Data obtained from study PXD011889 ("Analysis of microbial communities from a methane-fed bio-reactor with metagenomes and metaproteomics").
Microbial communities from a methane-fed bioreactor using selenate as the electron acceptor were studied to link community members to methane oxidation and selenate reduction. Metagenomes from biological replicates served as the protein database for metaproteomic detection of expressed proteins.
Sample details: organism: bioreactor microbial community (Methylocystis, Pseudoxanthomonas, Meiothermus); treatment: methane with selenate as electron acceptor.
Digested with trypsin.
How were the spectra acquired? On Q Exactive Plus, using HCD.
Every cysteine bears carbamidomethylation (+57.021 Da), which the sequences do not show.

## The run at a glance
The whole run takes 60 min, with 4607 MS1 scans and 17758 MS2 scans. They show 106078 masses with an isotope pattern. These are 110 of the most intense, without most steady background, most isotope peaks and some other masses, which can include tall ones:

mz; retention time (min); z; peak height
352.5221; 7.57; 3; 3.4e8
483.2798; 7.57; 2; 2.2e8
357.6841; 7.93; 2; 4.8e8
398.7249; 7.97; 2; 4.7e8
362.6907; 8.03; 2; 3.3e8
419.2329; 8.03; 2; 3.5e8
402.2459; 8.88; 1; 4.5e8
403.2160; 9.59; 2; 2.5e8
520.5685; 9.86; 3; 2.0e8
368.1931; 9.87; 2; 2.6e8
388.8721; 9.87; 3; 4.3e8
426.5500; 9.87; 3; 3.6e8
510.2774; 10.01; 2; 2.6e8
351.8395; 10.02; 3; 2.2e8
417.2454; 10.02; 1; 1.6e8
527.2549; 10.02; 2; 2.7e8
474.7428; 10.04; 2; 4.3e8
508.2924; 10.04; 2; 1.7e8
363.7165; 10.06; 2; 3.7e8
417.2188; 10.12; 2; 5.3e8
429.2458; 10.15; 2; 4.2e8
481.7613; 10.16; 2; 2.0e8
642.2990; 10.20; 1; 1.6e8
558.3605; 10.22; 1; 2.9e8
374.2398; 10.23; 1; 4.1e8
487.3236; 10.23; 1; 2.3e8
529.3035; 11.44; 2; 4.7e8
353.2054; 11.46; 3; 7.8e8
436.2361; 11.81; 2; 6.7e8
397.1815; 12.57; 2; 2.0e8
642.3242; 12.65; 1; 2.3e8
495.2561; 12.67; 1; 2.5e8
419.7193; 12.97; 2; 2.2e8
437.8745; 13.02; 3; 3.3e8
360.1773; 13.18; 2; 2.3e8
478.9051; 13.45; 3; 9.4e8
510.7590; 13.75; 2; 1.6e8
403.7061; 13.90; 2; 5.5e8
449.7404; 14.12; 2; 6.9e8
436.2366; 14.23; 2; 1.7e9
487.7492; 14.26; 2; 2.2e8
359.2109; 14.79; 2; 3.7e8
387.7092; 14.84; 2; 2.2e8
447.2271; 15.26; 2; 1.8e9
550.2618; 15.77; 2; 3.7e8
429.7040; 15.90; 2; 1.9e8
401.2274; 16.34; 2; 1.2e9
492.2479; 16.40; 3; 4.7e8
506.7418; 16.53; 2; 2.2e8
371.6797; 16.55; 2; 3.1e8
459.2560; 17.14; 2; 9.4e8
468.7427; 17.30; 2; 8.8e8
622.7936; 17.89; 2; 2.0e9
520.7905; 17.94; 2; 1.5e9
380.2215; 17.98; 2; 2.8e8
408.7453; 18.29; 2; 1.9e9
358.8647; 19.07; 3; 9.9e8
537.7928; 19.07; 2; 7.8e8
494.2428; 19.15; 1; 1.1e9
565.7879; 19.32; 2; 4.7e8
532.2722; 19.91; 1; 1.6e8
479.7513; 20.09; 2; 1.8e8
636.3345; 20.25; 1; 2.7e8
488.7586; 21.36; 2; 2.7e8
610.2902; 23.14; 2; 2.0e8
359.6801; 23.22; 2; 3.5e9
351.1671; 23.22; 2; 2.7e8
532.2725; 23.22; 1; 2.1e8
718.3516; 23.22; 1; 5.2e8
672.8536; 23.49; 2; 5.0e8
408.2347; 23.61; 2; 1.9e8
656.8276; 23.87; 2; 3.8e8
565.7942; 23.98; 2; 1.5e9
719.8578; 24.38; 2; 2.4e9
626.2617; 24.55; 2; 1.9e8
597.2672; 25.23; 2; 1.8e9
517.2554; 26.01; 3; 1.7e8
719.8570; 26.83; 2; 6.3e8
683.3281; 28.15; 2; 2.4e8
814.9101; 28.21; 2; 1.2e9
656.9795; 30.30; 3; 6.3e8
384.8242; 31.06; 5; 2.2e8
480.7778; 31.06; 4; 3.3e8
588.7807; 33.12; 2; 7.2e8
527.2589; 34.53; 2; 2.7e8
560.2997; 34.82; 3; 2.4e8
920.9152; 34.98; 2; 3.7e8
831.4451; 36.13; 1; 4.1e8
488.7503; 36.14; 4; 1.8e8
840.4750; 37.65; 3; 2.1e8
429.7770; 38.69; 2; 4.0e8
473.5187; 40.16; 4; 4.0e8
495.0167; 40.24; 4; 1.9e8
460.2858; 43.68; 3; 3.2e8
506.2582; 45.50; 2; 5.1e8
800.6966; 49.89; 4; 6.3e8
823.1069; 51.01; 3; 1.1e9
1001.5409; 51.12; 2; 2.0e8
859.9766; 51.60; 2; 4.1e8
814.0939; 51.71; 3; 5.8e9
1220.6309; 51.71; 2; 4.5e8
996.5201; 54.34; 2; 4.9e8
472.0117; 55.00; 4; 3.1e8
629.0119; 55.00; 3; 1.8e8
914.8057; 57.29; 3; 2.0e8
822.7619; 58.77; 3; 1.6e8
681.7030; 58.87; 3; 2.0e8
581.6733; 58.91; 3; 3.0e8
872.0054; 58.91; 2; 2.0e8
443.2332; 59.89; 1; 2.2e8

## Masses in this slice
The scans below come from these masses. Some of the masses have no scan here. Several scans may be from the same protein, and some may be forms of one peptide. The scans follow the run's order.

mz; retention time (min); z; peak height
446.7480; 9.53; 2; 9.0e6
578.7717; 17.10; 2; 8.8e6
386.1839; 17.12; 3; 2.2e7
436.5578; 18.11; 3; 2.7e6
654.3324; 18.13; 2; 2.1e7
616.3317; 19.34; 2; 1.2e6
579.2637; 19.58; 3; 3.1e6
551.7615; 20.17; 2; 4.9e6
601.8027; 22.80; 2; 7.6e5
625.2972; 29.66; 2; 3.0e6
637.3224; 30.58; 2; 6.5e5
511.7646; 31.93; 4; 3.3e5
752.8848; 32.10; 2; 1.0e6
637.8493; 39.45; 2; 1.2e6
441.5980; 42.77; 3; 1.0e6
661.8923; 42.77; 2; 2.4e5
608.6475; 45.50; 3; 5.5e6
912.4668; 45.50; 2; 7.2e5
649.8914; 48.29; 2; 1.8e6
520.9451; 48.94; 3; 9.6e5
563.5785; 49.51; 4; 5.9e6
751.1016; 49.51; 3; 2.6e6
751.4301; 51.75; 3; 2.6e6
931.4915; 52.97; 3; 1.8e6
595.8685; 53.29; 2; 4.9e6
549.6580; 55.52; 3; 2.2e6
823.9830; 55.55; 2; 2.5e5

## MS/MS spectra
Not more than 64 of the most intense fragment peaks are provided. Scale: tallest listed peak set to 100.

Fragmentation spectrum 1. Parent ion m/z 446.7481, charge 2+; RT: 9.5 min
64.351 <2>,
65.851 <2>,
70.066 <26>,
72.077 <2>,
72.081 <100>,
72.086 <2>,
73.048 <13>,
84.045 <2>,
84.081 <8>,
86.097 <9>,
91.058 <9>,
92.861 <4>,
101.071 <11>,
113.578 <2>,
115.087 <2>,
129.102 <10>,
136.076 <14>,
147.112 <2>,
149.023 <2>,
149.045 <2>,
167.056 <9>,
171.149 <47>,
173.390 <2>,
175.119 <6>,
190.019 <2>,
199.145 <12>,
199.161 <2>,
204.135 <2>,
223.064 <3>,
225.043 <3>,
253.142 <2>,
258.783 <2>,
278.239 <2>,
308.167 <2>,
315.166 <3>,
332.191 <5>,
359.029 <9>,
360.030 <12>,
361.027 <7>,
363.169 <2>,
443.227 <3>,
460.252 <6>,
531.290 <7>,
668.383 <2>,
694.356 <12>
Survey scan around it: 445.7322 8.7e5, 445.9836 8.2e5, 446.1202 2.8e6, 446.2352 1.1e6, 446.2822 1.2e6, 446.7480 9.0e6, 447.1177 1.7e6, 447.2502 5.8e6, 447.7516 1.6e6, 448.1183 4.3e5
Annotation: 147.11 -> y(1) +K, 204.14 -> y(2) +G, 332.19 -> y(3) +Q, 460.25 -> y(4) +Q, 531.29 -> y(5) +A, 694.36 -> y(6) +Y, 199.15 -> b(2) +VV, 129.10 -> y(1)-H2O, 315.17 -> y(3)-NH3, 443.23 -> y(4)-NH3, 171.15 -> a(2), 363.17 -> internal YAQ, 72.08 -> immonium V, 84.05 -> immonium Q-NH3, 84.08 -> immonium K-NH3, 101.07 -> immonium Q, 136.08 -> immonium Y
Leading candidate: VVYAQQGK
Probability correct: 0.99
From: Large ribosomal subunit protein bL35 (rpmI, A0A3G8M7Q8, Methylocystis rosea)

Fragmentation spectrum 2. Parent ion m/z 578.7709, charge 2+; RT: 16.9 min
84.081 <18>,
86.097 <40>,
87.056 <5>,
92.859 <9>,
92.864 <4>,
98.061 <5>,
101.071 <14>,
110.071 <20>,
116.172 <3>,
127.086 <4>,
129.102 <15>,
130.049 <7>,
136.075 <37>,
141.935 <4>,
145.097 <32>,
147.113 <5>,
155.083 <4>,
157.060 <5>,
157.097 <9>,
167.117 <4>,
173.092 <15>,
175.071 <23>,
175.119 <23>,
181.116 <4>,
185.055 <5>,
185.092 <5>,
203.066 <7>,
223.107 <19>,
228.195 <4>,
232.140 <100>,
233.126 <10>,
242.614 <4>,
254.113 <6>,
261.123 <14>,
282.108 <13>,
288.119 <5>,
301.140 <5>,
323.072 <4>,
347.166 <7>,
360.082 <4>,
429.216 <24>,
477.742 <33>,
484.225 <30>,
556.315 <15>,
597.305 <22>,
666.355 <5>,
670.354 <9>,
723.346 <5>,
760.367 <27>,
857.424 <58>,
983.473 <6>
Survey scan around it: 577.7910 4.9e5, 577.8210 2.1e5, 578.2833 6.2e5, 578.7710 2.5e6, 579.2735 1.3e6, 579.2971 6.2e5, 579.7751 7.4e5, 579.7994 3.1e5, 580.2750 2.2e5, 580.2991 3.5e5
Annotation: 175.12 -> y(1) +R, 232.14 -> y(2) +G, 347.17 -> y(3) +D, 484.23 -> y(4) +H, 597.31 -> y(5) +L, 760.37 -> y(6) +Y, 857.42 -> y(7) +P, 429.22 -> y(7)(2+), 477.74 -> y(8)(2+) +P, 203.07 -> b(2) +DS, 185.06 -> b(2)-H2O, 282.11 -> b(3)-H2O, 175.07 -> a(2), 157.10 -> internal SP-CO, 185.09 -> internal SP, 233.13 -> internal PY-CO, 261.12 -> internal PY, 723.35 -> internal PPYLHD, 86.10 -> immonium L/I, 110.07 -> immonium H, 136.08 -> immonium Y
Leading candidate: DSPPYLHDGR
Probability correct: 0.99
From: Cytochrome b6 (LMG27198_17160, A0A9W6LRW6, Methylocystis echinoides)

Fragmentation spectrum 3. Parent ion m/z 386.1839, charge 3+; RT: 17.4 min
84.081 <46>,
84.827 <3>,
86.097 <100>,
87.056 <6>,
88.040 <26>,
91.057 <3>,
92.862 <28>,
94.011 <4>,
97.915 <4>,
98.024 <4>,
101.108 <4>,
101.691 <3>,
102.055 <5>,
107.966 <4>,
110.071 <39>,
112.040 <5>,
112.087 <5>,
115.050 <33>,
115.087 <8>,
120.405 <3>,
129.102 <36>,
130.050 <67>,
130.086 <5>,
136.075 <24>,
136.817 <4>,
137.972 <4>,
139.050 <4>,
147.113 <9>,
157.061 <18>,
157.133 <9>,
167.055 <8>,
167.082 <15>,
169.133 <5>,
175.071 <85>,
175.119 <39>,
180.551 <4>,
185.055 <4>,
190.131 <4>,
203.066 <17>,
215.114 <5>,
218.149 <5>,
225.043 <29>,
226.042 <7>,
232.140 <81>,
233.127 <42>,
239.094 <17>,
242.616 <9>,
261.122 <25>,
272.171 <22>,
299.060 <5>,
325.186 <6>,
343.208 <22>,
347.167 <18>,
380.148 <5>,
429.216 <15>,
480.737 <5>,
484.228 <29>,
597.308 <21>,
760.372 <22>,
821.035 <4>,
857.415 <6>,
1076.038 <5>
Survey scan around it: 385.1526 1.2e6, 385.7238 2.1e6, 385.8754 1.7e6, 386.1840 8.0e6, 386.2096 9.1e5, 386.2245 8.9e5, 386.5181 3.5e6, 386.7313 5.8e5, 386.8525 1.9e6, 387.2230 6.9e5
Same neutral mass as scan 2, at another charge and at about the same time. Shared peaks include scan 2's b(2), y(1), y(2), y(3), y(4), y(5), y(6) and y(7)(2+).
Annotation: 175.12 -> y(1) +R, 232.14 -> y(2) +G, 347.17 -> y(3) +D, 484.23 -> y(4) +H, 242.62 -> y(4)(2+), 597.31 -> y(5) +L, 760.37 -> y(6) +Y, 429.22 -> y(7)(2+) +P, 203.07 -> b(2) +DS, 215.11 -> y(2)-NH3, 185.06 -> b(2)-H2O, 88.04 -> a(1), 175.07 -> a(2), 233.13 -> internal PY-CO, 261.12 -> internal PY, 86.10 -> immonium L/I, 110.07 -> immonium H, 112.09 -> immonium R-NH3, 136.08 -> immonium Y
Leading candidate: DSPPYLHDGR
Probability correct: 0.99
From: Cytochrome b6 (LMG27198_17160, A0A9W6LRW6, Methylocystis echinoides)

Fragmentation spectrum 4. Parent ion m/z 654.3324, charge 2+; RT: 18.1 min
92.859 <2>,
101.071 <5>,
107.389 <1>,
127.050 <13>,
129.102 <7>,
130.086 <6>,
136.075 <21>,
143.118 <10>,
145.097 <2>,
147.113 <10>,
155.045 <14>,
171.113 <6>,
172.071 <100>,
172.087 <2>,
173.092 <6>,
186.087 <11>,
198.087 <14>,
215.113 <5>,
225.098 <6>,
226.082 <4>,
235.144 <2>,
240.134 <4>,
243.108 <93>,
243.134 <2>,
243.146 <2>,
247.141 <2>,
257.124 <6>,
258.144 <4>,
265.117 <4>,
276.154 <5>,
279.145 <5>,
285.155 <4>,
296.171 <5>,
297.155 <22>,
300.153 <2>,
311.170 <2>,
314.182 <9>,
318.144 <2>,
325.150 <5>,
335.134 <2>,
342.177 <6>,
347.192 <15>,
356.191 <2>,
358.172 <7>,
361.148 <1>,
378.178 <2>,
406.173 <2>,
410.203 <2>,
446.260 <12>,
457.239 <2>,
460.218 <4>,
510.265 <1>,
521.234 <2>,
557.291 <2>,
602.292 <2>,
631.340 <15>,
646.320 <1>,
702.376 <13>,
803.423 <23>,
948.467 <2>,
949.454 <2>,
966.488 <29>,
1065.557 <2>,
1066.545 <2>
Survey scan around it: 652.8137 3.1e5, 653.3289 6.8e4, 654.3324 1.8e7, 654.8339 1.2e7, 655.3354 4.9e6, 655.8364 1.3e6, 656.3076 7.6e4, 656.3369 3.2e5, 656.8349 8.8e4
Annotation: 147.11 -> y(1) +K, 276.15 -> y(2) +E, 347.19 -> y(3) +A, 446.26 -> y(4) +V, 631.34 -> y(6) +GQ, 702.38 -> y(7) +A, 803.42 -> y(8) +T, 966.49 -> y(9) +Y, 1065.56 -> y(10) +V, 172.07 -> b(2) +GN, 243.11 -> b(3) +A, 342.18 -> b(4) +V, 129.10 -> y(1)-H2O, 130.09 -> y(1)-NH3, 258.14 -> y(2)-H2O, 557.29 -> y(5)-NH3, 949.45 -> y(9)-NH3, 155.05 -> b(2)-NH3, 225.10 -> b(3)-H2O, 226.08 -> b(3)-NH3, 325.15 -> b(4)-NH3, 215.11 -> a(3), 314.18 -> a(4), 143.12 -> internal AV-CO, 145.10 -> internal TA-CO, 171.11 -> internal AV, 173.09 -> internal TA, 186.09 -> internal NA, 257.12 -> internal AGQ, 265.12 -> internal YT, 285.16 -> internal NAV, 300.15 -> internal VAE, 356.19 -> internal AGQV, 358.17 -> internal TAGQ, 101.07 -> immonium Q, 136.08 -> immonium Y
Leading candidate: GNAVYTAGQVAEK
Probability correct: 0.99
From: RidA family protein (LMG27198_37170, A0A9W6GXN5, Methylocystis echinoides)

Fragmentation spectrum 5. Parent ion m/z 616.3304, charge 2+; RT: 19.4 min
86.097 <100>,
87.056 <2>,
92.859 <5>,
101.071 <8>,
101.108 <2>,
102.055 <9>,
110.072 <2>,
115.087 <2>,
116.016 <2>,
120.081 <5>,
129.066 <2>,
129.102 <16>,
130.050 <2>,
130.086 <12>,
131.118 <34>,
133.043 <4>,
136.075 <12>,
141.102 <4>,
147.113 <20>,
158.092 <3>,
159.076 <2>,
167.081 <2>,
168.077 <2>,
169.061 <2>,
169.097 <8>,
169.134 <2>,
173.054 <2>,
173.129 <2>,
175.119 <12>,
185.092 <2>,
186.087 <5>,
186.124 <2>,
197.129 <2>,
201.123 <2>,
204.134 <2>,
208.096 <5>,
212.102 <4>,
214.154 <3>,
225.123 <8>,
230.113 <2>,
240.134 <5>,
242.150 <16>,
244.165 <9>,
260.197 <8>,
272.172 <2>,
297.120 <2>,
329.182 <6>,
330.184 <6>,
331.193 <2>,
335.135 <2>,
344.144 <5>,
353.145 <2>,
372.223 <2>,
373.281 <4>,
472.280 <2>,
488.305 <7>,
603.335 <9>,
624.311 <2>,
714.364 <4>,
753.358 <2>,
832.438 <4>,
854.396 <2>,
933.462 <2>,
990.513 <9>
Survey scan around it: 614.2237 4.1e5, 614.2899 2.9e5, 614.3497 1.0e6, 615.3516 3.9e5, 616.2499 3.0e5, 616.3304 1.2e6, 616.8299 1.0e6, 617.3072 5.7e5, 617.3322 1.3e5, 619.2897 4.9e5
Annotation: 147.11 -> y(1) +K, 260.20 -> y(2) +I, 373.28 -> y(3) +I, 488.31 -> y(4) +D, 603.34 -> y(5) +N(+0.98), 832.44 -> y(7) +TQ, 990.51 -> y(9) +GT, 242.15 -> b(2) +LQ, 129.10 -> y(1)-H2O, 130.09 -> y(1)-NH3, 714.36 -> y(6)-NH3, 225.12 -> b(2)-NH3, 214.15 -> a(2), 158.09 -> internal QG-CO, 159.08 -> internal GT, 186.09 -> internal QG, 212.10 -> internal TQ-H2O, 230.11 -> internal TQ, 344.14 -> internal N(+0.98)DI, 86.10 -> immonium L/I, 101.07 -> immonium Q, 101.11 -> immonium K
Leading candidate: LQGTTQN(+0.98)DIIK
Probability correct: 0.99
From: Protein meaA (F7D13_08500, A0ABX6EI64, Methylocystis rosea)

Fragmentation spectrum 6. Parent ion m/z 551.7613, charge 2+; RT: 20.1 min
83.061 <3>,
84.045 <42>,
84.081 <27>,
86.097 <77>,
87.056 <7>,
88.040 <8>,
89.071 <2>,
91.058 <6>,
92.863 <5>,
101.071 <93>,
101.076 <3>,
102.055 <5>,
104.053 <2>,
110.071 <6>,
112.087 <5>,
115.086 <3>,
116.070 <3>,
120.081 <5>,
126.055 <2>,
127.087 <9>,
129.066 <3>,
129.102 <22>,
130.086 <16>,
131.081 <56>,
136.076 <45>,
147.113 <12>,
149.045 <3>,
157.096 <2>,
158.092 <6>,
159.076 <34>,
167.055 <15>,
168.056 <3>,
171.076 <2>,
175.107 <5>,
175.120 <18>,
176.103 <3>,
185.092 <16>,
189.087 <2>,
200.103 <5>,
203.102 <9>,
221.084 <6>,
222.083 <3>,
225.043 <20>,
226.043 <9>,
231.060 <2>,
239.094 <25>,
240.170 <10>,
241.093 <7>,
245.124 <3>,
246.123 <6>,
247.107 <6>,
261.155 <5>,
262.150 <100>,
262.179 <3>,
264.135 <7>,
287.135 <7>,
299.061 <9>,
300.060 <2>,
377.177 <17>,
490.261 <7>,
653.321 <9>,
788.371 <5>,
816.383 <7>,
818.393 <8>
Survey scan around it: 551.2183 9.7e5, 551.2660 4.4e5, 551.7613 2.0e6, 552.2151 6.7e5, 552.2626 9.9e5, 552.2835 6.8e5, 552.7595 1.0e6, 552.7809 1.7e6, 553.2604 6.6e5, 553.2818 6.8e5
Annotation: 175.12 -> y(1) +R, 262.15 -> y(2) +S, 377.18 -> y(3) +N(+0.98), 490.26 -> y(4) +I, 653.32 -> y(5) +Y, 816.38 -> y(6) +Y, 159.08 -> b(2) +SA, 287.14 -> b(3) +Q, 158.09 -> y(1)-NH3, 245.12 -> y(2)-NH3, 131.08 -> a(2), 200.10 -> internal AQ, 84.05 -> immonium Q-NH3, 86.10 -> immonium L/I, 101.07 -> immonium Q, 112.09 -> immonium R-NH3, 136.08 -> immonium Y
Leading candidate: SAQYYIN(+0.98)SR
Probability correct: 0.99
From: Small ribosomal subunit protein uS2 (rpsB, A0A9W6LSQ0, Methylocystis echinoides)

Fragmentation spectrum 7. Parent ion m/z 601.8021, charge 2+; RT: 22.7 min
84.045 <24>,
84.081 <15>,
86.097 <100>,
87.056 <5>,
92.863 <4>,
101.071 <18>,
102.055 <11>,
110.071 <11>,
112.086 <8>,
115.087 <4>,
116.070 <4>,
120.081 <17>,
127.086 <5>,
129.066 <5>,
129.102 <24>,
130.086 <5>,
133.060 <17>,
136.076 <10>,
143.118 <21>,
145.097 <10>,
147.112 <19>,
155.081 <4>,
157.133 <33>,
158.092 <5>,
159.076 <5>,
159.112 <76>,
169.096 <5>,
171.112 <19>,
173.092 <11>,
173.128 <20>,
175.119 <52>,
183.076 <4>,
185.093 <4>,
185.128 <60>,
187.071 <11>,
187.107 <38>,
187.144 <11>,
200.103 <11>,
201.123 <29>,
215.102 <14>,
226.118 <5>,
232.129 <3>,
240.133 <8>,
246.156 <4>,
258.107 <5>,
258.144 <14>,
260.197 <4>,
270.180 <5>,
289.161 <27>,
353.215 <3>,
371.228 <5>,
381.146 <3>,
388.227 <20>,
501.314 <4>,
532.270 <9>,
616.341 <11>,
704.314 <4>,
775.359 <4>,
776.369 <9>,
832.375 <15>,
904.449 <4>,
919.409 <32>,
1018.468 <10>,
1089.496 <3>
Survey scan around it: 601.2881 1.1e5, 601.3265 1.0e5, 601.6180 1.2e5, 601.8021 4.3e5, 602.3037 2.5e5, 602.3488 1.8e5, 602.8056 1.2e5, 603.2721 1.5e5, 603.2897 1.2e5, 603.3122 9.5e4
Annotation: 175.12 -> y(1) +R, 532.27 -> y(4) +ELD, 704.31 -> y(6) +GD, 775.36 -> y(7) +A, 832.38 -> y(8) +G, 919.41 -> y(9) +S, 1018.47 -> y(10) +V, 1089.50 -> y(11) +A, 185.13 -> b(2) +LA, 371.23 -> b(4) +VS, 158.09 -> y(1)-NH3, 353.22 -> b(4)-H2O, 157.13 -> a(2), 240.13 -> internal AVS-H2O, 258.14 -> internal AVS, 84.05 -> immonium E-H2O, 86.10 -> immonium L/I, 102.06 -> immonium E, 112.09 -> immonium R-NH3
Leading candidate: LAVSGAGDELDR
Probability correct: 0.99
From: histidine kinase (LMG27198_29610, A0A9W6LT35, Methylocystis echinoides)

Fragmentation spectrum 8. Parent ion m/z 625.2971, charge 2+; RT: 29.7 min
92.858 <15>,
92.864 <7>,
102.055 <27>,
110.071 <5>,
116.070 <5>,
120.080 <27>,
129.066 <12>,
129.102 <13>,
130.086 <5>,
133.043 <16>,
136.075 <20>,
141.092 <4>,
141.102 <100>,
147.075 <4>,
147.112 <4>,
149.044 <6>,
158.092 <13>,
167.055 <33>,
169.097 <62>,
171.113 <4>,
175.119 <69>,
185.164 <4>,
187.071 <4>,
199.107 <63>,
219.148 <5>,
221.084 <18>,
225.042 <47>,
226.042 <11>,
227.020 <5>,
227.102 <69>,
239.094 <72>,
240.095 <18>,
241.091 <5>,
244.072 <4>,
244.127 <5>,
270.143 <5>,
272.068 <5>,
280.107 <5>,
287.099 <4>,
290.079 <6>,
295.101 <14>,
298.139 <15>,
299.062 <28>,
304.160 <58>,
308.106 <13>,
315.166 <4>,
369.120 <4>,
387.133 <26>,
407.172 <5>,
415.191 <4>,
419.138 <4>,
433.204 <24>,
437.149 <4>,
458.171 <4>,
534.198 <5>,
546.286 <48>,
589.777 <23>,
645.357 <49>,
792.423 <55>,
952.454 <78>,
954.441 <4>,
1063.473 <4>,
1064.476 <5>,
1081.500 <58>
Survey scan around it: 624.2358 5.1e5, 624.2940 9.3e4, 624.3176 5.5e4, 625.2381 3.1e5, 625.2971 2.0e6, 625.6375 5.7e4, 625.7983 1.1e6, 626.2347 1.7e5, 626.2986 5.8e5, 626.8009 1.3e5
Annotation: 175.12 -> y(1) +R, 304.16 -> y(2) +E, 433.20 -> y(3) +E, 546.29 -> y(4) +I, 645.36 -> y(5) +V, 792.42 -> y(6) +F, 952.45 -> y(7) +C, 1081.50 -> y(8) +E, 589.78 -> y(9)(2+) +P, 169.10 -> b(2) +AP, 298.14 -> b(3) +E, 458.17 -> b(4) +C, 158.09 -> y(1)-NH3, 415.19 -> y(3)-H2O, 1064.48 -> y(8)-NH3, 141.10 -> a(2), 270.14 -> a(3), 199.11 -> internal PE-CO, 227.10 -> internal PE, 272.07 -> internal EC-H2O, 290.08 -> internal EC, 308.11 -> internal CF, 369.12 -> internal PEC-H2O, 387.13 -> internal PEC, 407.17 -> internal CFV, 419.14 -> internal ECF-H2O, 437.15 -> internal ECF, 534.20 -> internal PECF, 102.06 -> immonium E, 120.08 -> immonium F, 133.04 -> immonium C(cam)
Leading candidate: APECFVIEER
Probability correct: 0.99
From: NADP-dependent malic enzyme (F7D13_09640, A0ABX6END0, Methylocystis rosea)

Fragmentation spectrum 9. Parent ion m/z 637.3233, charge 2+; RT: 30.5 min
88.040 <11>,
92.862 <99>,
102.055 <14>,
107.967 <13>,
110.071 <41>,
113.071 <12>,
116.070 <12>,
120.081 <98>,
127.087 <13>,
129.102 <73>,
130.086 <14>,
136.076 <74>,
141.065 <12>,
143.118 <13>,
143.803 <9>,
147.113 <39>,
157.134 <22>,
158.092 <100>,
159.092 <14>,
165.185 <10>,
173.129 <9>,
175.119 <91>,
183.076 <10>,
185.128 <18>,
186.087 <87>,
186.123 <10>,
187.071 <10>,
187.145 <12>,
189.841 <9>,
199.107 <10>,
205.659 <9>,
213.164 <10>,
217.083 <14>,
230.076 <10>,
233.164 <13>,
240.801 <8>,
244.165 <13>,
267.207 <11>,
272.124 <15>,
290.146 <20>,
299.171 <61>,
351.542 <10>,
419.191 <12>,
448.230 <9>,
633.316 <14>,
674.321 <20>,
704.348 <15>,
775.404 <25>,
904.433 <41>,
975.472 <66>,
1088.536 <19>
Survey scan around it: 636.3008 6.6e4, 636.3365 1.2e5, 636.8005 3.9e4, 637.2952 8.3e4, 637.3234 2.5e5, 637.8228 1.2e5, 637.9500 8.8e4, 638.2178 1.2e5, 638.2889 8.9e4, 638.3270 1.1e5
Annotation: 175.12 -> y(1) +R, 290.15 -> y(2) +D, 419.19 -> y(3) +E, 633.32 -> y(5) +TL, 704.35 -> y(6) +A, 775.40 -> y(7) +A, 904.43 -> y(8) +E, 975.47 -> y(9) +A, 186.09 -> b(2) +NA, 299.17 -> b(3) +L, 158.09 -> a(2), 272.12 -> internal AEA, 88.04 -> immonium D, 102.06 -> immonium E
Leading candidate: NALAEAATLEDR
Probability correct: 0.99
From: Anhydro-N-acetylmuramic acid kinase (anmK, A0A3G8M3B6, Methylocystis rosea)

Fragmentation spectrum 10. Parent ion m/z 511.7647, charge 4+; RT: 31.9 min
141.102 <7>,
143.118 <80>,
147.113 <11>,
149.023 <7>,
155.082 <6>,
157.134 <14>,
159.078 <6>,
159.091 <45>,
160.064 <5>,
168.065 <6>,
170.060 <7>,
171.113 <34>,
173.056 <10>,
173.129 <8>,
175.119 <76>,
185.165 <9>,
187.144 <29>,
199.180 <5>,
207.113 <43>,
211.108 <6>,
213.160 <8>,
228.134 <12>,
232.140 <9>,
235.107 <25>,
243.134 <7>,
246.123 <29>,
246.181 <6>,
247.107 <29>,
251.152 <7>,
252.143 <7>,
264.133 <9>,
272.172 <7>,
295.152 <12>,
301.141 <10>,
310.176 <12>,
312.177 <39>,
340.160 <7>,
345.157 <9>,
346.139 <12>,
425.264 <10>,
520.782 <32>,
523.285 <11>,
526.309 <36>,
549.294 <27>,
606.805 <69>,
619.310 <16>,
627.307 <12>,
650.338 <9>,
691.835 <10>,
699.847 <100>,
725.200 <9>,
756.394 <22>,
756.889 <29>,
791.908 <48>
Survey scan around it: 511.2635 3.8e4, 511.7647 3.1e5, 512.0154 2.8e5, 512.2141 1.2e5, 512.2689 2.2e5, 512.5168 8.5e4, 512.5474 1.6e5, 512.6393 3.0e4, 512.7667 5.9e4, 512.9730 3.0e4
Annotation: 175.12 -> y(1) +R, 312.18 -> y(2) +H, 425.26 -> y(3) +I, 526.31 -> y(4) +T, 520.78 -> y(9)(2+), 606.81 -> y(11)(2+) +GD, 699.85 -> y(12)(2+) +W, 756.39 -> y(13)(2+) +L, 791.91 -> y(14)(2+) +A, 171.11 -> b(2) +AV, 295.15 -> y(2)-NH3, 143.12 -> a(2), 173.06 -> internal GD, 207.11 -> internal YA-CO, 228.13 -> internal VQ, 235.11 -> internal YA, 251.15 -> internal IH, 159.09 -> immonium W, 756.89 -> y(13)(2+) 13C
Leading candidate: AVQYALWGDRDGSVTIHR
Probability correct: 0.50
Not ruled out: AVQYAIWGDRDGSVTIHR [0.50]
Mass alone cannot separate the I and L versions.
From: Pyrophosphate--fructose 6-phosphate 1-phosphotransferase (pfp, A0A9W6GS06, Methylocystis echinoides)

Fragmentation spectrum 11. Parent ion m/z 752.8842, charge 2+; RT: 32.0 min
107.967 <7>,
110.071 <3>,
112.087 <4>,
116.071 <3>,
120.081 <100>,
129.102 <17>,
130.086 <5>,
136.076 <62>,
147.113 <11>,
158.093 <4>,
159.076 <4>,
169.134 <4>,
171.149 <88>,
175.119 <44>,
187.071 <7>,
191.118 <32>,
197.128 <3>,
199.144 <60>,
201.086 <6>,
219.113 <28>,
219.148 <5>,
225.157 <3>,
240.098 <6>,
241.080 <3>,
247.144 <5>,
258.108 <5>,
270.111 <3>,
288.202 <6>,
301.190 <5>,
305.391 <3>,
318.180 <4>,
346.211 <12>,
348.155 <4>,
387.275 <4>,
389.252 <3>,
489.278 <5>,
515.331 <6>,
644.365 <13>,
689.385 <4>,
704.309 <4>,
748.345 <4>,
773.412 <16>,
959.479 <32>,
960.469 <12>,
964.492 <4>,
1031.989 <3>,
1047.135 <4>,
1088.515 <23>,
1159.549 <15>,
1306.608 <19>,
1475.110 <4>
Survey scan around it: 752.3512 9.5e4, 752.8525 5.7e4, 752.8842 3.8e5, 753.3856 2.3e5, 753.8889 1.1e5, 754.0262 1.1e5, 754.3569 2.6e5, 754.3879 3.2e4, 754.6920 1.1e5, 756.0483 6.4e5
Annotation: 175.12 -> y(1) +R, 288.20 -> y(2) +I, 387.28 -> y(3) +V, 515.33 -> y(4) +Q, 644.37 -> y(5) +E, 773.41 -> y(6) +E, 959.48 -> y(8) +GE, 1088.52 -> y(9) +E, 1159.55 -> y(10) +A, 1306.61 -> y(11) +F, 199.14 -> b(2) +VV, 346.21 -> b(3) +F, 158.09 -> y(1)-NH3, 171.15 -> a(2), 159.08 -> internal EG-CO, 187.07 -> internal EG, 191.12 -> internal FA-CO, 201.09 -> internal AE, 219.11 -> internal FA, 219.15 -> internal VF-CO, 240.10 -> internal EQ-H2O, 247.14 -> internal VF, 258.11 -> internal EQ, 318.18 -> internal VFA, 348.16 -> internal FAE, 112.09 -> immonium R-NH3, 120.08 -> immonium F
Leading candidate: VVFAEGEEEQVIR
Probability correct: 0.99
From: NADP-dependent malic enzyme (F7D13_09640, A0ABX6END0, Methylocystis rosea)

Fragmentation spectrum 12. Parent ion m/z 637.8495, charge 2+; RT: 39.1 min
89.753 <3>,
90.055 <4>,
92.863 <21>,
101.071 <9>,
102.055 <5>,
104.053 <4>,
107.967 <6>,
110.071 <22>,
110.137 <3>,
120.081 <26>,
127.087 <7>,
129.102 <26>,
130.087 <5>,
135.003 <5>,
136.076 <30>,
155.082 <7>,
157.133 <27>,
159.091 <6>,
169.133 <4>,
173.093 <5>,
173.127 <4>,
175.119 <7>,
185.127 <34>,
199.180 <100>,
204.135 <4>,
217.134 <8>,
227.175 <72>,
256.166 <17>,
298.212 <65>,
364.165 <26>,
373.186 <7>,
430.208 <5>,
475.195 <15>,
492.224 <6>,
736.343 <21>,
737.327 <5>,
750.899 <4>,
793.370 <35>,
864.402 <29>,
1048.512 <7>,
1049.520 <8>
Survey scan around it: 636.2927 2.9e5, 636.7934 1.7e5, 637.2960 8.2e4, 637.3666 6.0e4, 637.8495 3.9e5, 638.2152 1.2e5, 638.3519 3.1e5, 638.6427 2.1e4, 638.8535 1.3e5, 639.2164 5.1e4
Annotation: 204.14 -> y(2) +GK, 364.17 -> y(3) +C, 492.22 -> y(4) +Q, 736.34 -> y(6) +PF, 793.37 -> y(7) +G, 864.40 -> y(8) +A, 227.18 -> b(2) +LI, 298.21 -> b(3) +A, 129.10 -> y(1)-H2O, 130.09 -> y(1)-NH3, 475.20 -> y(4)-NH3, 199.18 -> a(2), 127.09 -> internal GP-CO, 155.08 -> internal GP, 157.13 -> internal IA-CO, 185.13 -> internal IA, 256.17 -> internal ALA, 373.19 -> internal PFQ, 430.21 -> internal GPFQ, 101.07 -> immonium Q, 120.08 -> immonium F
Leading candidate: LIALAGPFQCGK
Probability correct: 0.99
From: Elongation factor G (F7D13_04020, A0ABX6EEM7, Methylocystis rosea)

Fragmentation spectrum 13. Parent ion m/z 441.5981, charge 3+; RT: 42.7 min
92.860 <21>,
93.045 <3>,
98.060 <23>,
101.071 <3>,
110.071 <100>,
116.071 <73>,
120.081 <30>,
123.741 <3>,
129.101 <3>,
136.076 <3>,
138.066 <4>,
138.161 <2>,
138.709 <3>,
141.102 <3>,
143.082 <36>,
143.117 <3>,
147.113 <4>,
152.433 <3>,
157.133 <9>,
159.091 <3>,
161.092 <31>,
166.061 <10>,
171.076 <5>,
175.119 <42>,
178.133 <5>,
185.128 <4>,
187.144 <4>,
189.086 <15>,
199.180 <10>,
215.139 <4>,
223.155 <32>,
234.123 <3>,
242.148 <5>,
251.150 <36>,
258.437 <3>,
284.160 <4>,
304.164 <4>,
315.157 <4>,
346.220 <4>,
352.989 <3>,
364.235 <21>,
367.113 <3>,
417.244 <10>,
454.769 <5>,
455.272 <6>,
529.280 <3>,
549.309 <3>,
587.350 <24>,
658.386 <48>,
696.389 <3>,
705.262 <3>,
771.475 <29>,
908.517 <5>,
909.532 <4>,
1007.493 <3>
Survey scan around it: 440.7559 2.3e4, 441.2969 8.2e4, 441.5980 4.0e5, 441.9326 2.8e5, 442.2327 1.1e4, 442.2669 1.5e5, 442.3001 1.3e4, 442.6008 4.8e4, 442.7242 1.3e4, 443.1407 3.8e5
Annotation: 175.12 -> y(1) +R, 304.16 -> y(2) +E, 417.24 -> y(3) +L, 587.35 -> y(5) +GL, 658.39 -> y(6) +A, 771.48 -> y(7) +I, 454.77 -> y(8)(2+) +H, 189.09 -> b(2) +ST, 171.08 -> b(2)-H2O, 284.16 -> b(3)-H2O, 161.09 -> a(2), 157.13 -> internal IA-CO, 185.13 -> internal IA, 187.14 -> internal TL-CO, 215.14 -> internal TL, 223.16 -> internal LH-CO, 242.15 -> internal IAG, 251.15 -> internal LH, 364.24 -> internal LLH, 110.07 -> immonium H, 455.27 -> y(8)(2+) 13C
Leading candidate: STLLHIAGLLER
Probability correct: 0.99
From: Lipoprotein-releasing system ATP-binding protein LolD (lolD, A0A9W6GW98, Methylocystis echinoides)

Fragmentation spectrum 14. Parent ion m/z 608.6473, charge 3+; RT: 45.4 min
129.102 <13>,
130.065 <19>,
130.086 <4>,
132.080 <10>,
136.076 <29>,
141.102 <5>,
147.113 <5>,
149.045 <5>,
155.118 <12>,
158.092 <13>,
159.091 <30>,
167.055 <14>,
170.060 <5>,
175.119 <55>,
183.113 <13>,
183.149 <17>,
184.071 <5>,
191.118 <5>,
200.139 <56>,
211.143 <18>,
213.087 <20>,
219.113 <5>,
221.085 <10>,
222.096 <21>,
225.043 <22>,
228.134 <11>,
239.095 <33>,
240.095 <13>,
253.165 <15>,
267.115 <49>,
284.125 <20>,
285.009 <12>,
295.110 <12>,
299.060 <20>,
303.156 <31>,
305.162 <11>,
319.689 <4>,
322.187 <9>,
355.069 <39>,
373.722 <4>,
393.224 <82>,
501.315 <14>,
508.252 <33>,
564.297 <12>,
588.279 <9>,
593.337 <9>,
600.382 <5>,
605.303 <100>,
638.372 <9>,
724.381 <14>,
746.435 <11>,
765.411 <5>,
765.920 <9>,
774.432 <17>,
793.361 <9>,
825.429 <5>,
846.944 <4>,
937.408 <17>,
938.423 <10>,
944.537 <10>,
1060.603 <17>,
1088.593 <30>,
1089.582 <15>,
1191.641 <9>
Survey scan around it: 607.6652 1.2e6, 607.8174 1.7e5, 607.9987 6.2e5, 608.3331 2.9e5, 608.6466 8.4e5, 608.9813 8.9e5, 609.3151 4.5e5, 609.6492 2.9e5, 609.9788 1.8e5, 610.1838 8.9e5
Annotation: 175.12 -> y(1) +R, 322.19 -> y(2) +F, 393.22 -> y(3) +A, 508.25 -> y(4) +D, 605.30 -> y(5) +P, 303.16 -> y(5)(2+), 793.36 -> y(7) +GM, 937.41 -> y(9) +GS, 765.41 -> y(14)(2+), 846.94 -> y(15)(2+) +Y, 295.11 -> b(2) +MY, 564.30 -> b(4) +LR, 774.43 -> b(6) +PL, 944.54 -> b(8) +LG, 1088.59 -> b(10) +SG, 158.09 -> y(1)-NH3, 305.16 -> y(2)-NH3, 588.28 -> y(5)-NH3, 267.12 -> a(2), 746.44 -> a(6), 1060.60 -> a(10), 183.15 -> internal PL-CO, 191.12 -> internal AF-CO, 211.14 -> internal PL, 213.09 -> internal PD, 219.11 -> internal AF, 284.13 -> internal PDA, 136.08 -> immonium Y
Leading candidate: MYLRPLLGSGMPDAFR
Probability correct: 0.99
From: Pyrophosphate--fructose 6-phosphate 1-phosphotransferase (pfp, A0A9W6GS06, Methylocystis echinoides)

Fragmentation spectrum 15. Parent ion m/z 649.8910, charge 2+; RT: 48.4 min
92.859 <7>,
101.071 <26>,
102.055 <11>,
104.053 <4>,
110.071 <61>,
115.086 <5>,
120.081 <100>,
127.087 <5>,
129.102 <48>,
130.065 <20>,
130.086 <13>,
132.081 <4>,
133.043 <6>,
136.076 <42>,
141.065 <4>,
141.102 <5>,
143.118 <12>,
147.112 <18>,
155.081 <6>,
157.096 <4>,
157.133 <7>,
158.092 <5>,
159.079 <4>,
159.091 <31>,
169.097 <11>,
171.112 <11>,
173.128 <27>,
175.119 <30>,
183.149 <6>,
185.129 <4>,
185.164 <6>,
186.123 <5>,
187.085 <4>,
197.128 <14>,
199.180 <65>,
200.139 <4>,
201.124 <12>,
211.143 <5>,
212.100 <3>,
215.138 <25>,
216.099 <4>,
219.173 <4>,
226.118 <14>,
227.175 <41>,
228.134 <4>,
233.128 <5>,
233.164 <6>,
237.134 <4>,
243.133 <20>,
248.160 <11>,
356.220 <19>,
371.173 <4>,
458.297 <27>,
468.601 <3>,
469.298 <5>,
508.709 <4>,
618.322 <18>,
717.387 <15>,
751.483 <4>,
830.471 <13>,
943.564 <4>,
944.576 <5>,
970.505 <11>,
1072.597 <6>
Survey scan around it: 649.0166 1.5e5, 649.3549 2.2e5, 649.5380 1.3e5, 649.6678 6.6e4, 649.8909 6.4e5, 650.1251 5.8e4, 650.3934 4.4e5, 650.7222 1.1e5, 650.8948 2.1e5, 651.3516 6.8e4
Annotation: 147.11 -> y(1) +K, 248.16 -> y(2) +T, 458.30 -> y(4) +PL, 618.32 -> y(5) +C, 717.39 -> y(6) +V, 830.47 -> y(7) +L, 943.56 -> y(8) +I, 1072.60 -> y(9) +E, 227.18 -> b(2) +LL, 356.22 -> b(3) +E, 469.30 -> b(4) +I, 129.10 -> y(1)-H2O, 130.09 -> y(1)-NH3, 199.18 -> a(2), 371.17 -> internal CPL, 102.06 -> immonium E, 133.04 -> immonium C(cam)
Leading candidate: LLEILVCPLTK
Probability correct: 0.99
From: UPF0434 protein LMG27198_17930 (LMG27198_17930, A0A9W6GTL9, Methylocystis echinoides)

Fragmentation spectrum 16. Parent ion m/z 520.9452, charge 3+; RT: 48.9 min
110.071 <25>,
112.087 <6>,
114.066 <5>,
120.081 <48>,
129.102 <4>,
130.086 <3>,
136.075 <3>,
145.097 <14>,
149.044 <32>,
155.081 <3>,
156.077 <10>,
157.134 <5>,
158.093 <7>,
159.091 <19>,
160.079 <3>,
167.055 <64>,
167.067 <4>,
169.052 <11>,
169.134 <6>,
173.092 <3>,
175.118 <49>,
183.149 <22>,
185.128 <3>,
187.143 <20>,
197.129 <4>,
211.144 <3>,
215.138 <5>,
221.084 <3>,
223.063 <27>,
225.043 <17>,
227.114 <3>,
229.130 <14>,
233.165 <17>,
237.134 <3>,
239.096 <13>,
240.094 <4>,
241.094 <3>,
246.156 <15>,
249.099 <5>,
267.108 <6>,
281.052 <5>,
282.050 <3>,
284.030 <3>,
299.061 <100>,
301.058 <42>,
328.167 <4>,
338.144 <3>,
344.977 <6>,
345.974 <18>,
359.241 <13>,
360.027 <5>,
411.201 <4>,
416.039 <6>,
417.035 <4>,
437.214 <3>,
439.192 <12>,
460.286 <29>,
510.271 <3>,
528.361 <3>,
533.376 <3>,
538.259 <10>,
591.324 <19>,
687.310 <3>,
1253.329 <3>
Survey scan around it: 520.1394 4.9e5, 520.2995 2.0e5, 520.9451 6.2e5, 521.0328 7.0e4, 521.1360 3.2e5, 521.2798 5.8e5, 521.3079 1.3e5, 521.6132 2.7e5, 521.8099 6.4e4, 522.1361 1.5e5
Annotation: 175.12 -> y(1) +R, 246.16 -> y(2) +A, 359.24 -> y(3) +L, 460.29 -> y(4) +T, 591.32 -> y(5) +M, 173.09 -> b(2) +TA, 439.19 -> b(4) +EH, 538.26 -> b(5) +V, 158.09 -> y(1)-NH3, 229.13 -> y(2)-NH3, 155.08 -> b(2)-H2O, 145.10 -> a(2), 411.20 -> a(4), 338.14 -> internal AEH, 437.21 -> internal AEHV, 110.07 -> immonium H, 112.09 -> immonium R-NH3, 120.08 -> immonium F
Leading candidate: TAEHVFATLMTLAR
Probability correct: 0.99
From: Lipoprotein-releasing system ATP-binding protein LolD (lolD, A0A9W6GW98, Methylocystis echinoides)

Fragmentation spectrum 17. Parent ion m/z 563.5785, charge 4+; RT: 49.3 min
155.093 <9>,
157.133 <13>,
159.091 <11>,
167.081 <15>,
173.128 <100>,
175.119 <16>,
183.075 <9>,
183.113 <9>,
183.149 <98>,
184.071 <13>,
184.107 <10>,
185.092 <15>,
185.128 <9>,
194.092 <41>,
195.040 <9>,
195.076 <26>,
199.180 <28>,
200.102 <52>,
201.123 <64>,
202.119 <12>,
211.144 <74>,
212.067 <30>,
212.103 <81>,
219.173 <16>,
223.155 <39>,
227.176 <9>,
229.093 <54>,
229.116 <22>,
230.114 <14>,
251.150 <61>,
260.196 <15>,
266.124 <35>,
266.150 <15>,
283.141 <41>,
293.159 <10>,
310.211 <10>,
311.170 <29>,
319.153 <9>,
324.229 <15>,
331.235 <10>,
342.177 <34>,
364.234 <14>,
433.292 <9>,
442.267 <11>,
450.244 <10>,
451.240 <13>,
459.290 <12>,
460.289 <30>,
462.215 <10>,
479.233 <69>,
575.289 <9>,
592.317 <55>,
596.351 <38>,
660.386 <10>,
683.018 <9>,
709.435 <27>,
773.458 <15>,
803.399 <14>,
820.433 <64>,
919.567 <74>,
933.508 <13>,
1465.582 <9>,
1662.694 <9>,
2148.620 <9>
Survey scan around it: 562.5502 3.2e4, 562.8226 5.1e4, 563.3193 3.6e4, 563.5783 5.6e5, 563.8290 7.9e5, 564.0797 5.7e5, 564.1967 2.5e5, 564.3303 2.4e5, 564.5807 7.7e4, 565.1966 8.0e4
Annotation: 260.20 -> y(2) +LK, 331.24 -> y(3) +A, 459.29 -> y(4) +Q, 596.35 -> y(5) +H, 709.44 -> y(6) +L, 919.57 -> y(8) +PL, 460.29 -> y(8)(2+), 229.09 -> b(2) +NN, 342.18 -> b(3) +I, 479.23 -> b(4) +H, 592.32 -> b(5) +I, 820.43 -> b(7) +ID, 933.51 -> b(8) +L, 442.27 -> y(4)-NH3, 212.07 -> b(2)-NH3, 462.22 -> b(4)-NH3, 575.29 -> b(5)-NH3, 803.40 -> b(7)-NH3, 451.24 -> a(4), 310.21 -> internal VPL, 324.23 -> internal PLL, 364.23 -> internal IHI, 450.24 -> internal LHQA, 660.39 -> internal PLLHQA
Leading candidate: NNIHIIDLAQTVPLLHQALK
Probability correct: 0.99
From: Small ribosomal subunit protein uS2 (rpsB, A0A9W6LSQ0, Methylocystis echinoides)

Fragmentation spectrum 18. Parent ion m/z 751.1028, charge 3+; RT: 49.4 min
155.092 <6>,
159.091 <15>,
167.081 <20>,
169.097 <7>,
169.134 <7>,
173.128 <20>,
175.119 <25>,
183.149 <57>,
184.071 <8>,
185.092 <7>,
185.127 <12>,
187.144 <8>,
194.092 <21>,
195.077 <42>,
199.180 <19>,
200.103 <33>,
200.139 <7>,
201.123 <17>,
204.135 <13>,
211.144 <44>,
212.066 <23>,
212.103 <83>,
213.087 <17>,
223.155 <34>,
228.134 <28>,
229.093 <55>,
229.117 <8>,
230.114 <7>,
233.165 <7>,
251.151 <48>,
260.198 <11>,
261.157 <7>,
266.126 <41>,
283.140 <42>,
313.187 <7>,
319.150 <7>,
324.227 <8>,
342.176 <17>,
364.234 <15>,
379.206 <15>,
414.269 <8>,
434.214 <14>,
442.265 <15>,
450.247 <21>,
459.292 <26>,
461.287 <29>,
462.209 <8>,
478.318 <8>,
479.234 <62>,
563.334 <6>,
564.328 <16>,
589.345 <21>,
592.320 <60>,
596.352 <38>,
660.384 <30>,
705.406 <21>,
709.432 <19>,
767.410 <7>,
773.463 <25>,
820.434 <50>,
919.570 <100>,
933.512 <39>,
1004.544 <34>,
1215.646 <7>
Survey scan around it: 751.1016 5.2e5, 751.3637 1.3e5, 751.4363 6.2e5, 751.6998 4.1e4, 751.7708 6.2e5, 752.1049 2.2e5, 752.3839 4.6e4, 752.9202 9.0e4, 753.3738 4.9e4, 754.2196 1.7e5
Same neutral mass as scan 17, in a different charge state and at about the same time. The peaks in common include that scan's b(5), b(7), b(8), y(2), y(4), y(5), y(6) and y(8).
Annotation: 260.20 -> y(2) +LK, 459.29 -> y(4) +QA, 596.35 -> y(5) +H, 709.43 -> y(6) +L, 919.57 -> y(8) +PL, 229.09 -> b(2) +NN, 342.18 -> b(3) +I, 479.23 -> b(4) +H, 592.32 -> b(5) +I, 705.41 -> b(6) +I, 820.43 -> b(7) +D, 933.51 -> b(8) +L, 1004.54 -> b(9) +A, 442.27 -> y(4)-NH3, 212.07 -> b(2)-NH3, 462.21 -> b(4)-NH3, 1215.65 -> b(11)-H2O, 564.33 -> a(5), 313.19 -> internal LAQ, 324.23 -> internal PLL, 364.23 -> internal IHI, 379.21 -> internal LHQ, 450.25 -> internal LHQA, 461.29 -> internal PLLH, 589.35 -> internal PLLHQ, 660.38 -> internal PLLHQA
Leading candidate: NNIHIIDLAQTVPLLHQALK
Probability correct: 0.99
From: Small ribosomal subunit protein uS2 (rpsB, A0A9W6LSQ0, Methylocystis echinoides)

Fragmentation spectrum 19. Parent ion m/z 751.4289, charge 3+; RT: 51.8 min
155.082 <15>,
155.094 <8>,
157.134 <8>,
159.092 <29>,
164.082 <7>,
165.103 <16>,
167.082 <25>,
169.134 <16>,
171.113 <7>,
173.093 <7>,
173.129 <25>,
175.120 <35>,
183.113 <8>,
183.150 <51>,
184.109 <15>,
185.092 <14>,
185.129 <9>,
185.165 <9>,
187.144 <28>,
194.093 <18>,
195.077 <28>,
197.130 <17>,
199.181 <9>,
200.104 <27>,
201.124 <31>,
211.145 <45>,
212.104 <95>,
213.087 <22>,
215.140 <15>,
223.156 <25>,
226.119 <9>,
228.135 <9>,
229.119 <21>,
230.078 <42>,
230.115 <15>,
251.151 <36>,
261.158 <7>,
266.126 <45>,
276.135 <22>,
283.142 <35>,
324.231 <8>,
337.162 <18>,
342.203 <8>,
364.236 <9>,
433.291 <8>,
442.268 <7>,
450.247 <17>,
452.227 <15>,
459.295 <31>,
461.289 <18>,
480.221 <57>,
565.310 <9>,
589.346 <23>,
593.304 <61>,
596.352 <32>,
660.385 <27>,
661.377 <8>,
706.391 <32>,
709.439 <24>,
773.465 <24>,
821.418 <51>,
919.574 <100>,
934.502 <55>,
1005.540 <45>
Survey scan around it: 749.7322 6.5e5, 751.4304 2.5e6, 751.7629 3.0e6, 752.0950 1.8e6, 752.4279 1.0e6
Against scan 18, the neutral mass is about 0.98 Da heavier. Recurring here: scan 18's y(4), y(5), y(6) and y(8). Shifted by that mass: scan 18's b(2) to 230.08, b(4) to 480.22, b(5) to 593.30, b(6) to 706.39, b(7) to 821.42.
Annotation: 459.30 -> y(4), 596.35 -> y(5) +H, 709.44 -> y(6) +L, 919.57 -> y(8) +PL, 230.08 -> b(2) +N(+0.98)N, 480.22 -> b(4) +IH, 593.30 -> b(5) +I, 706.39 -> b(6) +I, 821.42 -> b(7) +D, 934.50 -> b(8) +L, 1005.54 -> b(9) +A, 442.27 -> y(4)-NH3, 452.23 -> a(4), 565.31 -> a(5), 324.23 -> internal PLL, 337.16 -> internal HQA, 342.20 -> internal IID, 364.24 -> internal IHI, 450.25 -> internal LHQA, 461.29 -> internal PLLH, 589.35 -> internal PLLHQ, 660.39 -> internal PLLHQA
Leading candidate: N(+0.98)NIHIIDLAQTVPLLHQALK
Probability correct: 0.60
Not ruled out: NN(+0.98)IHIIDLAQTVPLLHQALK [0.40]
Positional isomers that this scan does not fully resolve.
From: Small ribosomal subunit protein uS2 (rpsB, A0A9W6LSQ0, Methylocystis echinoides)

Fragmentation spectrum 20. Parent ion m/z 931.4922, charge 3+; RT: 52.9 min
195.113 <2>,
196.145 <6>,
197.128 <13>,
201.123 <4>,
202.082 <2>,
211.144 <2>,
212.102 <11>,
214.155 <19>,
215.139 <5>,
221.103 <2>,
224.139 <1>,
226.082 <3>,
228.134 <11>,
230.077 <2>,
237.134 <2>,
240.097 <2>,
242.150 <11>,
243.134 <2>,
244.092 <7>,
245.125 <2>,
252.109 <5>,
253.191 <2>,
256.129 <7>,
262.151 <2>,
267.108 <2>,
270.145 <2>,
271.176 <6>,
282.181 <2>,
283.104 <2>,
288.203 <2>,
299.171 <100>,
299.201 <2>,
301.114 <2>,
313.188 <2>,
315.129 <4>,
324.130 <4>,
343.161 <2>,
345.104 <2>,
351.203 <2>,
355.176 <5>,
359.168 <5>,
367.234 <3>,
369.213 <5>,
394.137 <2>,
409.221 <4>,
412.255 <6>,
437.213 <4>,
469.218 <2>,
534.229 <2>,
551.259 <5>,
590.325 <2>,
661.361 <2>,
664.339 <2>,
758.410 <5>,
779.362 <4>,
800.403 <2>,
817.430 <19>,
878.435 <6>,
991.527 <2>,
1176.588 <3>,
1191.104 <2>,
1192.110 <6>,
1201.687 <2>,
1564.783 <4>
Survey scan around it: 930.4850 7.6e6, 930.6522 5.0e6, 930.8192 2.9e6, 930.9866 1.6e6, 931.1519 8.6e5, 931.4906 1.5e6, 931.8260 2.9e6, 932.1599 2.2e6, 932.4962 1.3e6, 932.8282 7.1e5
Annotation: 288.20 -> y(2) +LR, 817.43 -> y(6), 409.22 -> y(6)(2+), 1176.59 -> y(9) +PFD, 1191.10 -> y(20)(2+), 299.17 -> b(3) +AVQ, 412.26 -> b(4) +L, 800.40 -> y(6)-NH3, 271.18 -> a(3), 201.12 -> internal SL, 211.14 -> internal LP, 214.16 -> internal QL-CO, 226.08 -> internal NE-H2O, 228.13 -> internal VQ, 242.15 -> internal QL, 244.09 -> internal NE, 282.18 -> internal LPA, 315.13 -> internal NEA, 355.18 -> internal PAW, 469.22 -> internal PAWN
Leading candidate: AVQLPAWNEALGLPRPFDQQWSLR
Probability correct: 0.60
From: Protein meaA (F7D13_08500, A0ABX6EI64, Methylocystis rosea), if the peptide is right

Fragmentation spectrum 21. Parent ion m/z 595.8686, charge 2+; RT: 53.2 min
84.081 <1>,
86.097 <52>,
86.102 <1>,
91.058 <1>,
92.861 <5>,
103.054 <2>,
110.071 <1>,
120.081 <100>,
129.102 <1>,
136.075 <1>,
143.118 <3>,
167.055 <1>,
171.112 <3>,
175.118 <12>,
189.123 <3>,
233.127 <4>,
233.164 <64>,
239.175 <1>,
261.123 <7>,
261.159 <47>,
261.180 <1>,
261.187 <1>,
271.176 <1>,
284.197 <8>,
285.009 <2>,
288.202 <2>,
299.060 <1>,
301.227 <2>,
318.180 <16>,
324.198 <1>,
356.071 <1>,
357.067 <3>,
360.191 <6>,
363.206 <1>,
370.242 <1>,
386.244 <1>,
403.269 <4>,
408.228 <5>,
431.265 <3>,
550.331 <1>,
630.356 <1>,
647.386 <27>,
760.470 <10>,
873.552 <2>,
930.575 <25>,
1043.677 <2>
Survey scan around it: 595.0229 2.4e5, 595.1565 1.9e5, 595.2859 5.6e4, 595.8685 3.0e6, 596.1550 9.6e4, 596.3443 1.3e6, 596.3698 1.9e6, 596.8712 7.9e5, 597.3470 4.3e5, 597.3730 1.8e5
Annotation: 175.12 -> y(1) +R, 288.20 -> y(2) +I, 550.33 -> y(4) +YV, 647.39 -> y(5) +P, 324.20 -> y(5)(2+), 760.47 -> y(6) +L, 873.55 -> y(7) +L, 930.58 -> y(8) +G, 261.16 -> b(2) +FL, 318.18 -> b(3) +G, 431.27 -> b(4) +L, 271.18 -> y(2)-NH3, 370.24 -> y(3)-NH3, 630.36 -> y(5)-NH3, 233.16 -> a(2), 403.27 -> a(4), 143.12 -> internal LG-CO, 171.11 -> internal LG, 233.13 -> internal PY-CO, 261.12 -> internal PY, 284.20 -> internal LGL, 360.19 -> internal PYV, 86.10 -> immonium L/I, 120.08 -> immonium F, 136.08 -> immonium Y
Leading candidate: FLGLLPYVIR
Probability correct: 0.99
From: Small ribosomal subunit protein bS18 (rpsR, A0A9W6LQX5, Methylocystis echinoides)

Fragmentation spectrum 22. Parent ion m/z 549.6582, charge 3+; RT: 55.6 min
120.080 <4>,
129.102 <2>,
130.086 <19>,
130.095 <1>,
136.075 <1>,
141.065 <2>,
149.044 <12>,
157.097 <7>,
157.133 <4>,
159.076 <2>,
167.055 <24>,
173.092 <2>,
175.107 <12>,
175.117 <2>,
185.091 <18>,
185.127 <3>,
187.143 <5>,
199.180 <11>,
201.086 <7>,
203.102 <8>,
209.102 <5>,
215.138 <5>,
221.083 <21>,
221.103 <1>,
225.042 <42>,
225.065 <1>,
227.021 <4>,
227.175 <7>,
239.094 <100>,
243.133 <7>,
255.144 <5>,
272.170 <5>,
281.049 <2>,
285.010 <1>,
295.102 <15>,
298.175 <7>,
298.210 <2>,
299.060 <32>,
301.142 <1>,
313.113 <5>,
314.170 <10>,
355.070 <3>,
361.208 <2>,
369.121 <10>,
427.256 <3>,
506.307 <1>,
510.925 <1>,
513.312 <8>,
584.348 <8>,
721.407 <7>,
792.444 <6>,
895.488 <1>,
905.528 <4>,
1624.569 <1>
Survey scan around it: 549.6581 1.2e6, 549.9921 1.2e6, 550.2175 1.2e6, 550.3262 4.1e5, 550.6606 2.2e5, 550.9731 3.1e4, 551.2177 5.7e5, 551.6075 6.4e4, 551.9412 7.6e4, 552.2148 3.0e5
Annotation: 175.12 -> y(1) +R, 272.17 -> y(2) +P, 513.31 -> y(5) +GAI, 584.35 -> y(6) +A, 721.41 -> y(7) +H, 361.21 -> y(7)(2+), 792.44 -> y(8) +A, 905.53 -> y(9) +L, 203.10 -> b(2) +TT, 255.14 -> y(2)-NH3, 185.09 -> b(2)-H2O, 298.18 -> b(3)-H2O, 175.11 -> a(2)
Leading candidate: TTLLEAILAHAGAIPR
Probability correct: 0.99
From: Elongation factor G (F7D13_04020, A0ABX6EEM7, Methylocystis rosea)

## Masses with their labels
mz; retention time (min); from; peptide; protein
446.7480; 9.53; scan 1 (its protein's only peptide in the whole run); VVYAQQGK; rpmI (rests on one peptide)
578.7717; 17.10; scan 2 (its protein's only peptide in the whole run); DSPPYLHDGR; Cytochrome b6 (A0A9W6LRW6) (rests on one peptide)
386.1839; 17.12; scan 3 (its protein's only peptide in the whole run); DSPPYLHDGR; Cytochrome b6 (A0A9W6LRW6) (rests on one peptide)
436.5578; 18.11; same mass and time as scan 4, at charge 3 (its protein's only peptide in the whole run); GNAVYTAGQVAEK; RidA family protein (A0A9W6GXN5) (rests on one peptide)
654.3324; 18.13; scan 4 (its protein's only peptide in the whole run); GNAVYTAGQVAEK; RidA family protein (A0A9W6GXN5) (rests on one peptide)
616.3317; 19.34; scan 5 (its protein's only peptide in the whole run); LQGTTQN(+0.98)DIIK; Protein meaA (A0ABX6EI64) (rests on one peptide)
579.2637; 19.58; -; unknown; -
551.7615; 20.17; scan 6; SAQYYIN(+0.98)SR; rpsB
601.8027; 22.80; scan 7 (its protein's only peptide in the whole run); LAVSGAGDELDR; histidine kinase (A0A9W6LT35) (rests on one peptide)
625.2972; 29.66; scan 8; APECFVIEER; NADP-dependent malic enzyme (A0ABX6END0)
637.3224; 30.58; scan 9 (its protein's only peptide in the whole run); NALAEAATLEDR; anmK (rests on one peptide)
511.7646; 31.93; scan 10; AVQYALWGDRDGSVTIHR (I or L uncertain); pfp
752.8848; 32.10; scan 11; VVFAEGEEEQVIR; NADP-dependent malic enzyme (A0ABX6END0)
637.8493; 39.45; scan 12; LIALAGPFQCGK; Elongation factor G (A0ABX6EEM7)
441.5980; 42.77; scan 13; STLLHIAGLLER; lolD
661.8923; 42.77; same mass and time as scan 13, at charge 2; STLLHIAGLLER; lolD
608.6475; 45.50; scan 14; MYLRPLLGSGMPDAFR; pfp
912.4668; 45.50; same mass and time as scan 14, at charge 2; MYLRPLLGSGMPDAFR; pfp
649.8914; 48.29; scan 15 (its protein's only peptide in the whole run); LLEILVCPLTK; UPF0434 protein LMG27198_17930 (A0A9W6GTL9) (rests on one peptide)
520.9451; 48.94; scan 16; TAEHVFATLMTLAR; lolD
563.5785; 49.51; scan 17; NNIHIIDLAQTVPLLHQALK; rpsB
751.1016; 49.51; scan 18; NNIHIIDLAQTVPLLHQALK; rpsB
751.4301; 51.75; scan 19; N(+0.98)NIHIIDLAQTVPLLHQALK (site uncertain); rpsB
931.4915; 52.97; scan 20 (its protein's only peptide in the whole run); AVQLPAWNEALGLPRPFDQQWSLR (uncertain); Protein meaA (A0ABX6EI64), if the peptide is right (rests on one peptide)
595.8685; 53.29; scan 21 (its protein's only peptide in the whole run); FLGLLPYVIR; rpsR (rests on one peptide)
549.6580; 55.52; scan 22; TTLLEAILAHAGAIPR; Elongation factor G (A0ABX6EEM7)
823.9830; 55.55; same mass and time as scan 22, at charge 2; TTLLEAILAHAGAIPR; Elongation factor G (A0ABX6EEM7)

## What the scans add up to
- Scans 6, 17, 18 and 19: 2 peptides of Small ribosomal subunit protein uS2 (rpsB, A0A9W6LSQ0, Methylocystis echinoides). These scans cover residues 38-57 and 89-97 of its 339 residues.
- Scans 8 and 11: 2 peptides of NADP-dependent malic enzyme (F7D13_09640, A0ABX6END0, Methylocystis rosea). These scans cover residues 150-159 and 454-466 of its 760 residues.
- Scans 10 and 14: 2 peptides of Pyrophosphate--fructose 6-phosphate 1-phosphotransferase (pfp, A0A9W6GS06, Methylocystis echinoides). These scans cover residues 321-338 and 379-394 of its 405 residues.
- Scans 12 and 22: 2 peptides of Elongation factor G (F7D13_04020, A0ABX6EEM7, Methylocystis rosea). These scans cover residues 25-52 of its 699 residues.
- Scans 13 and 16: 2 peptides of Lipoprotein-releasing system ATP-binding protein LolD (lolD, A0A9W6GW98, Methylocystis echinoides). These scans cover residues 49-60 and 180-193 of its 227 residues.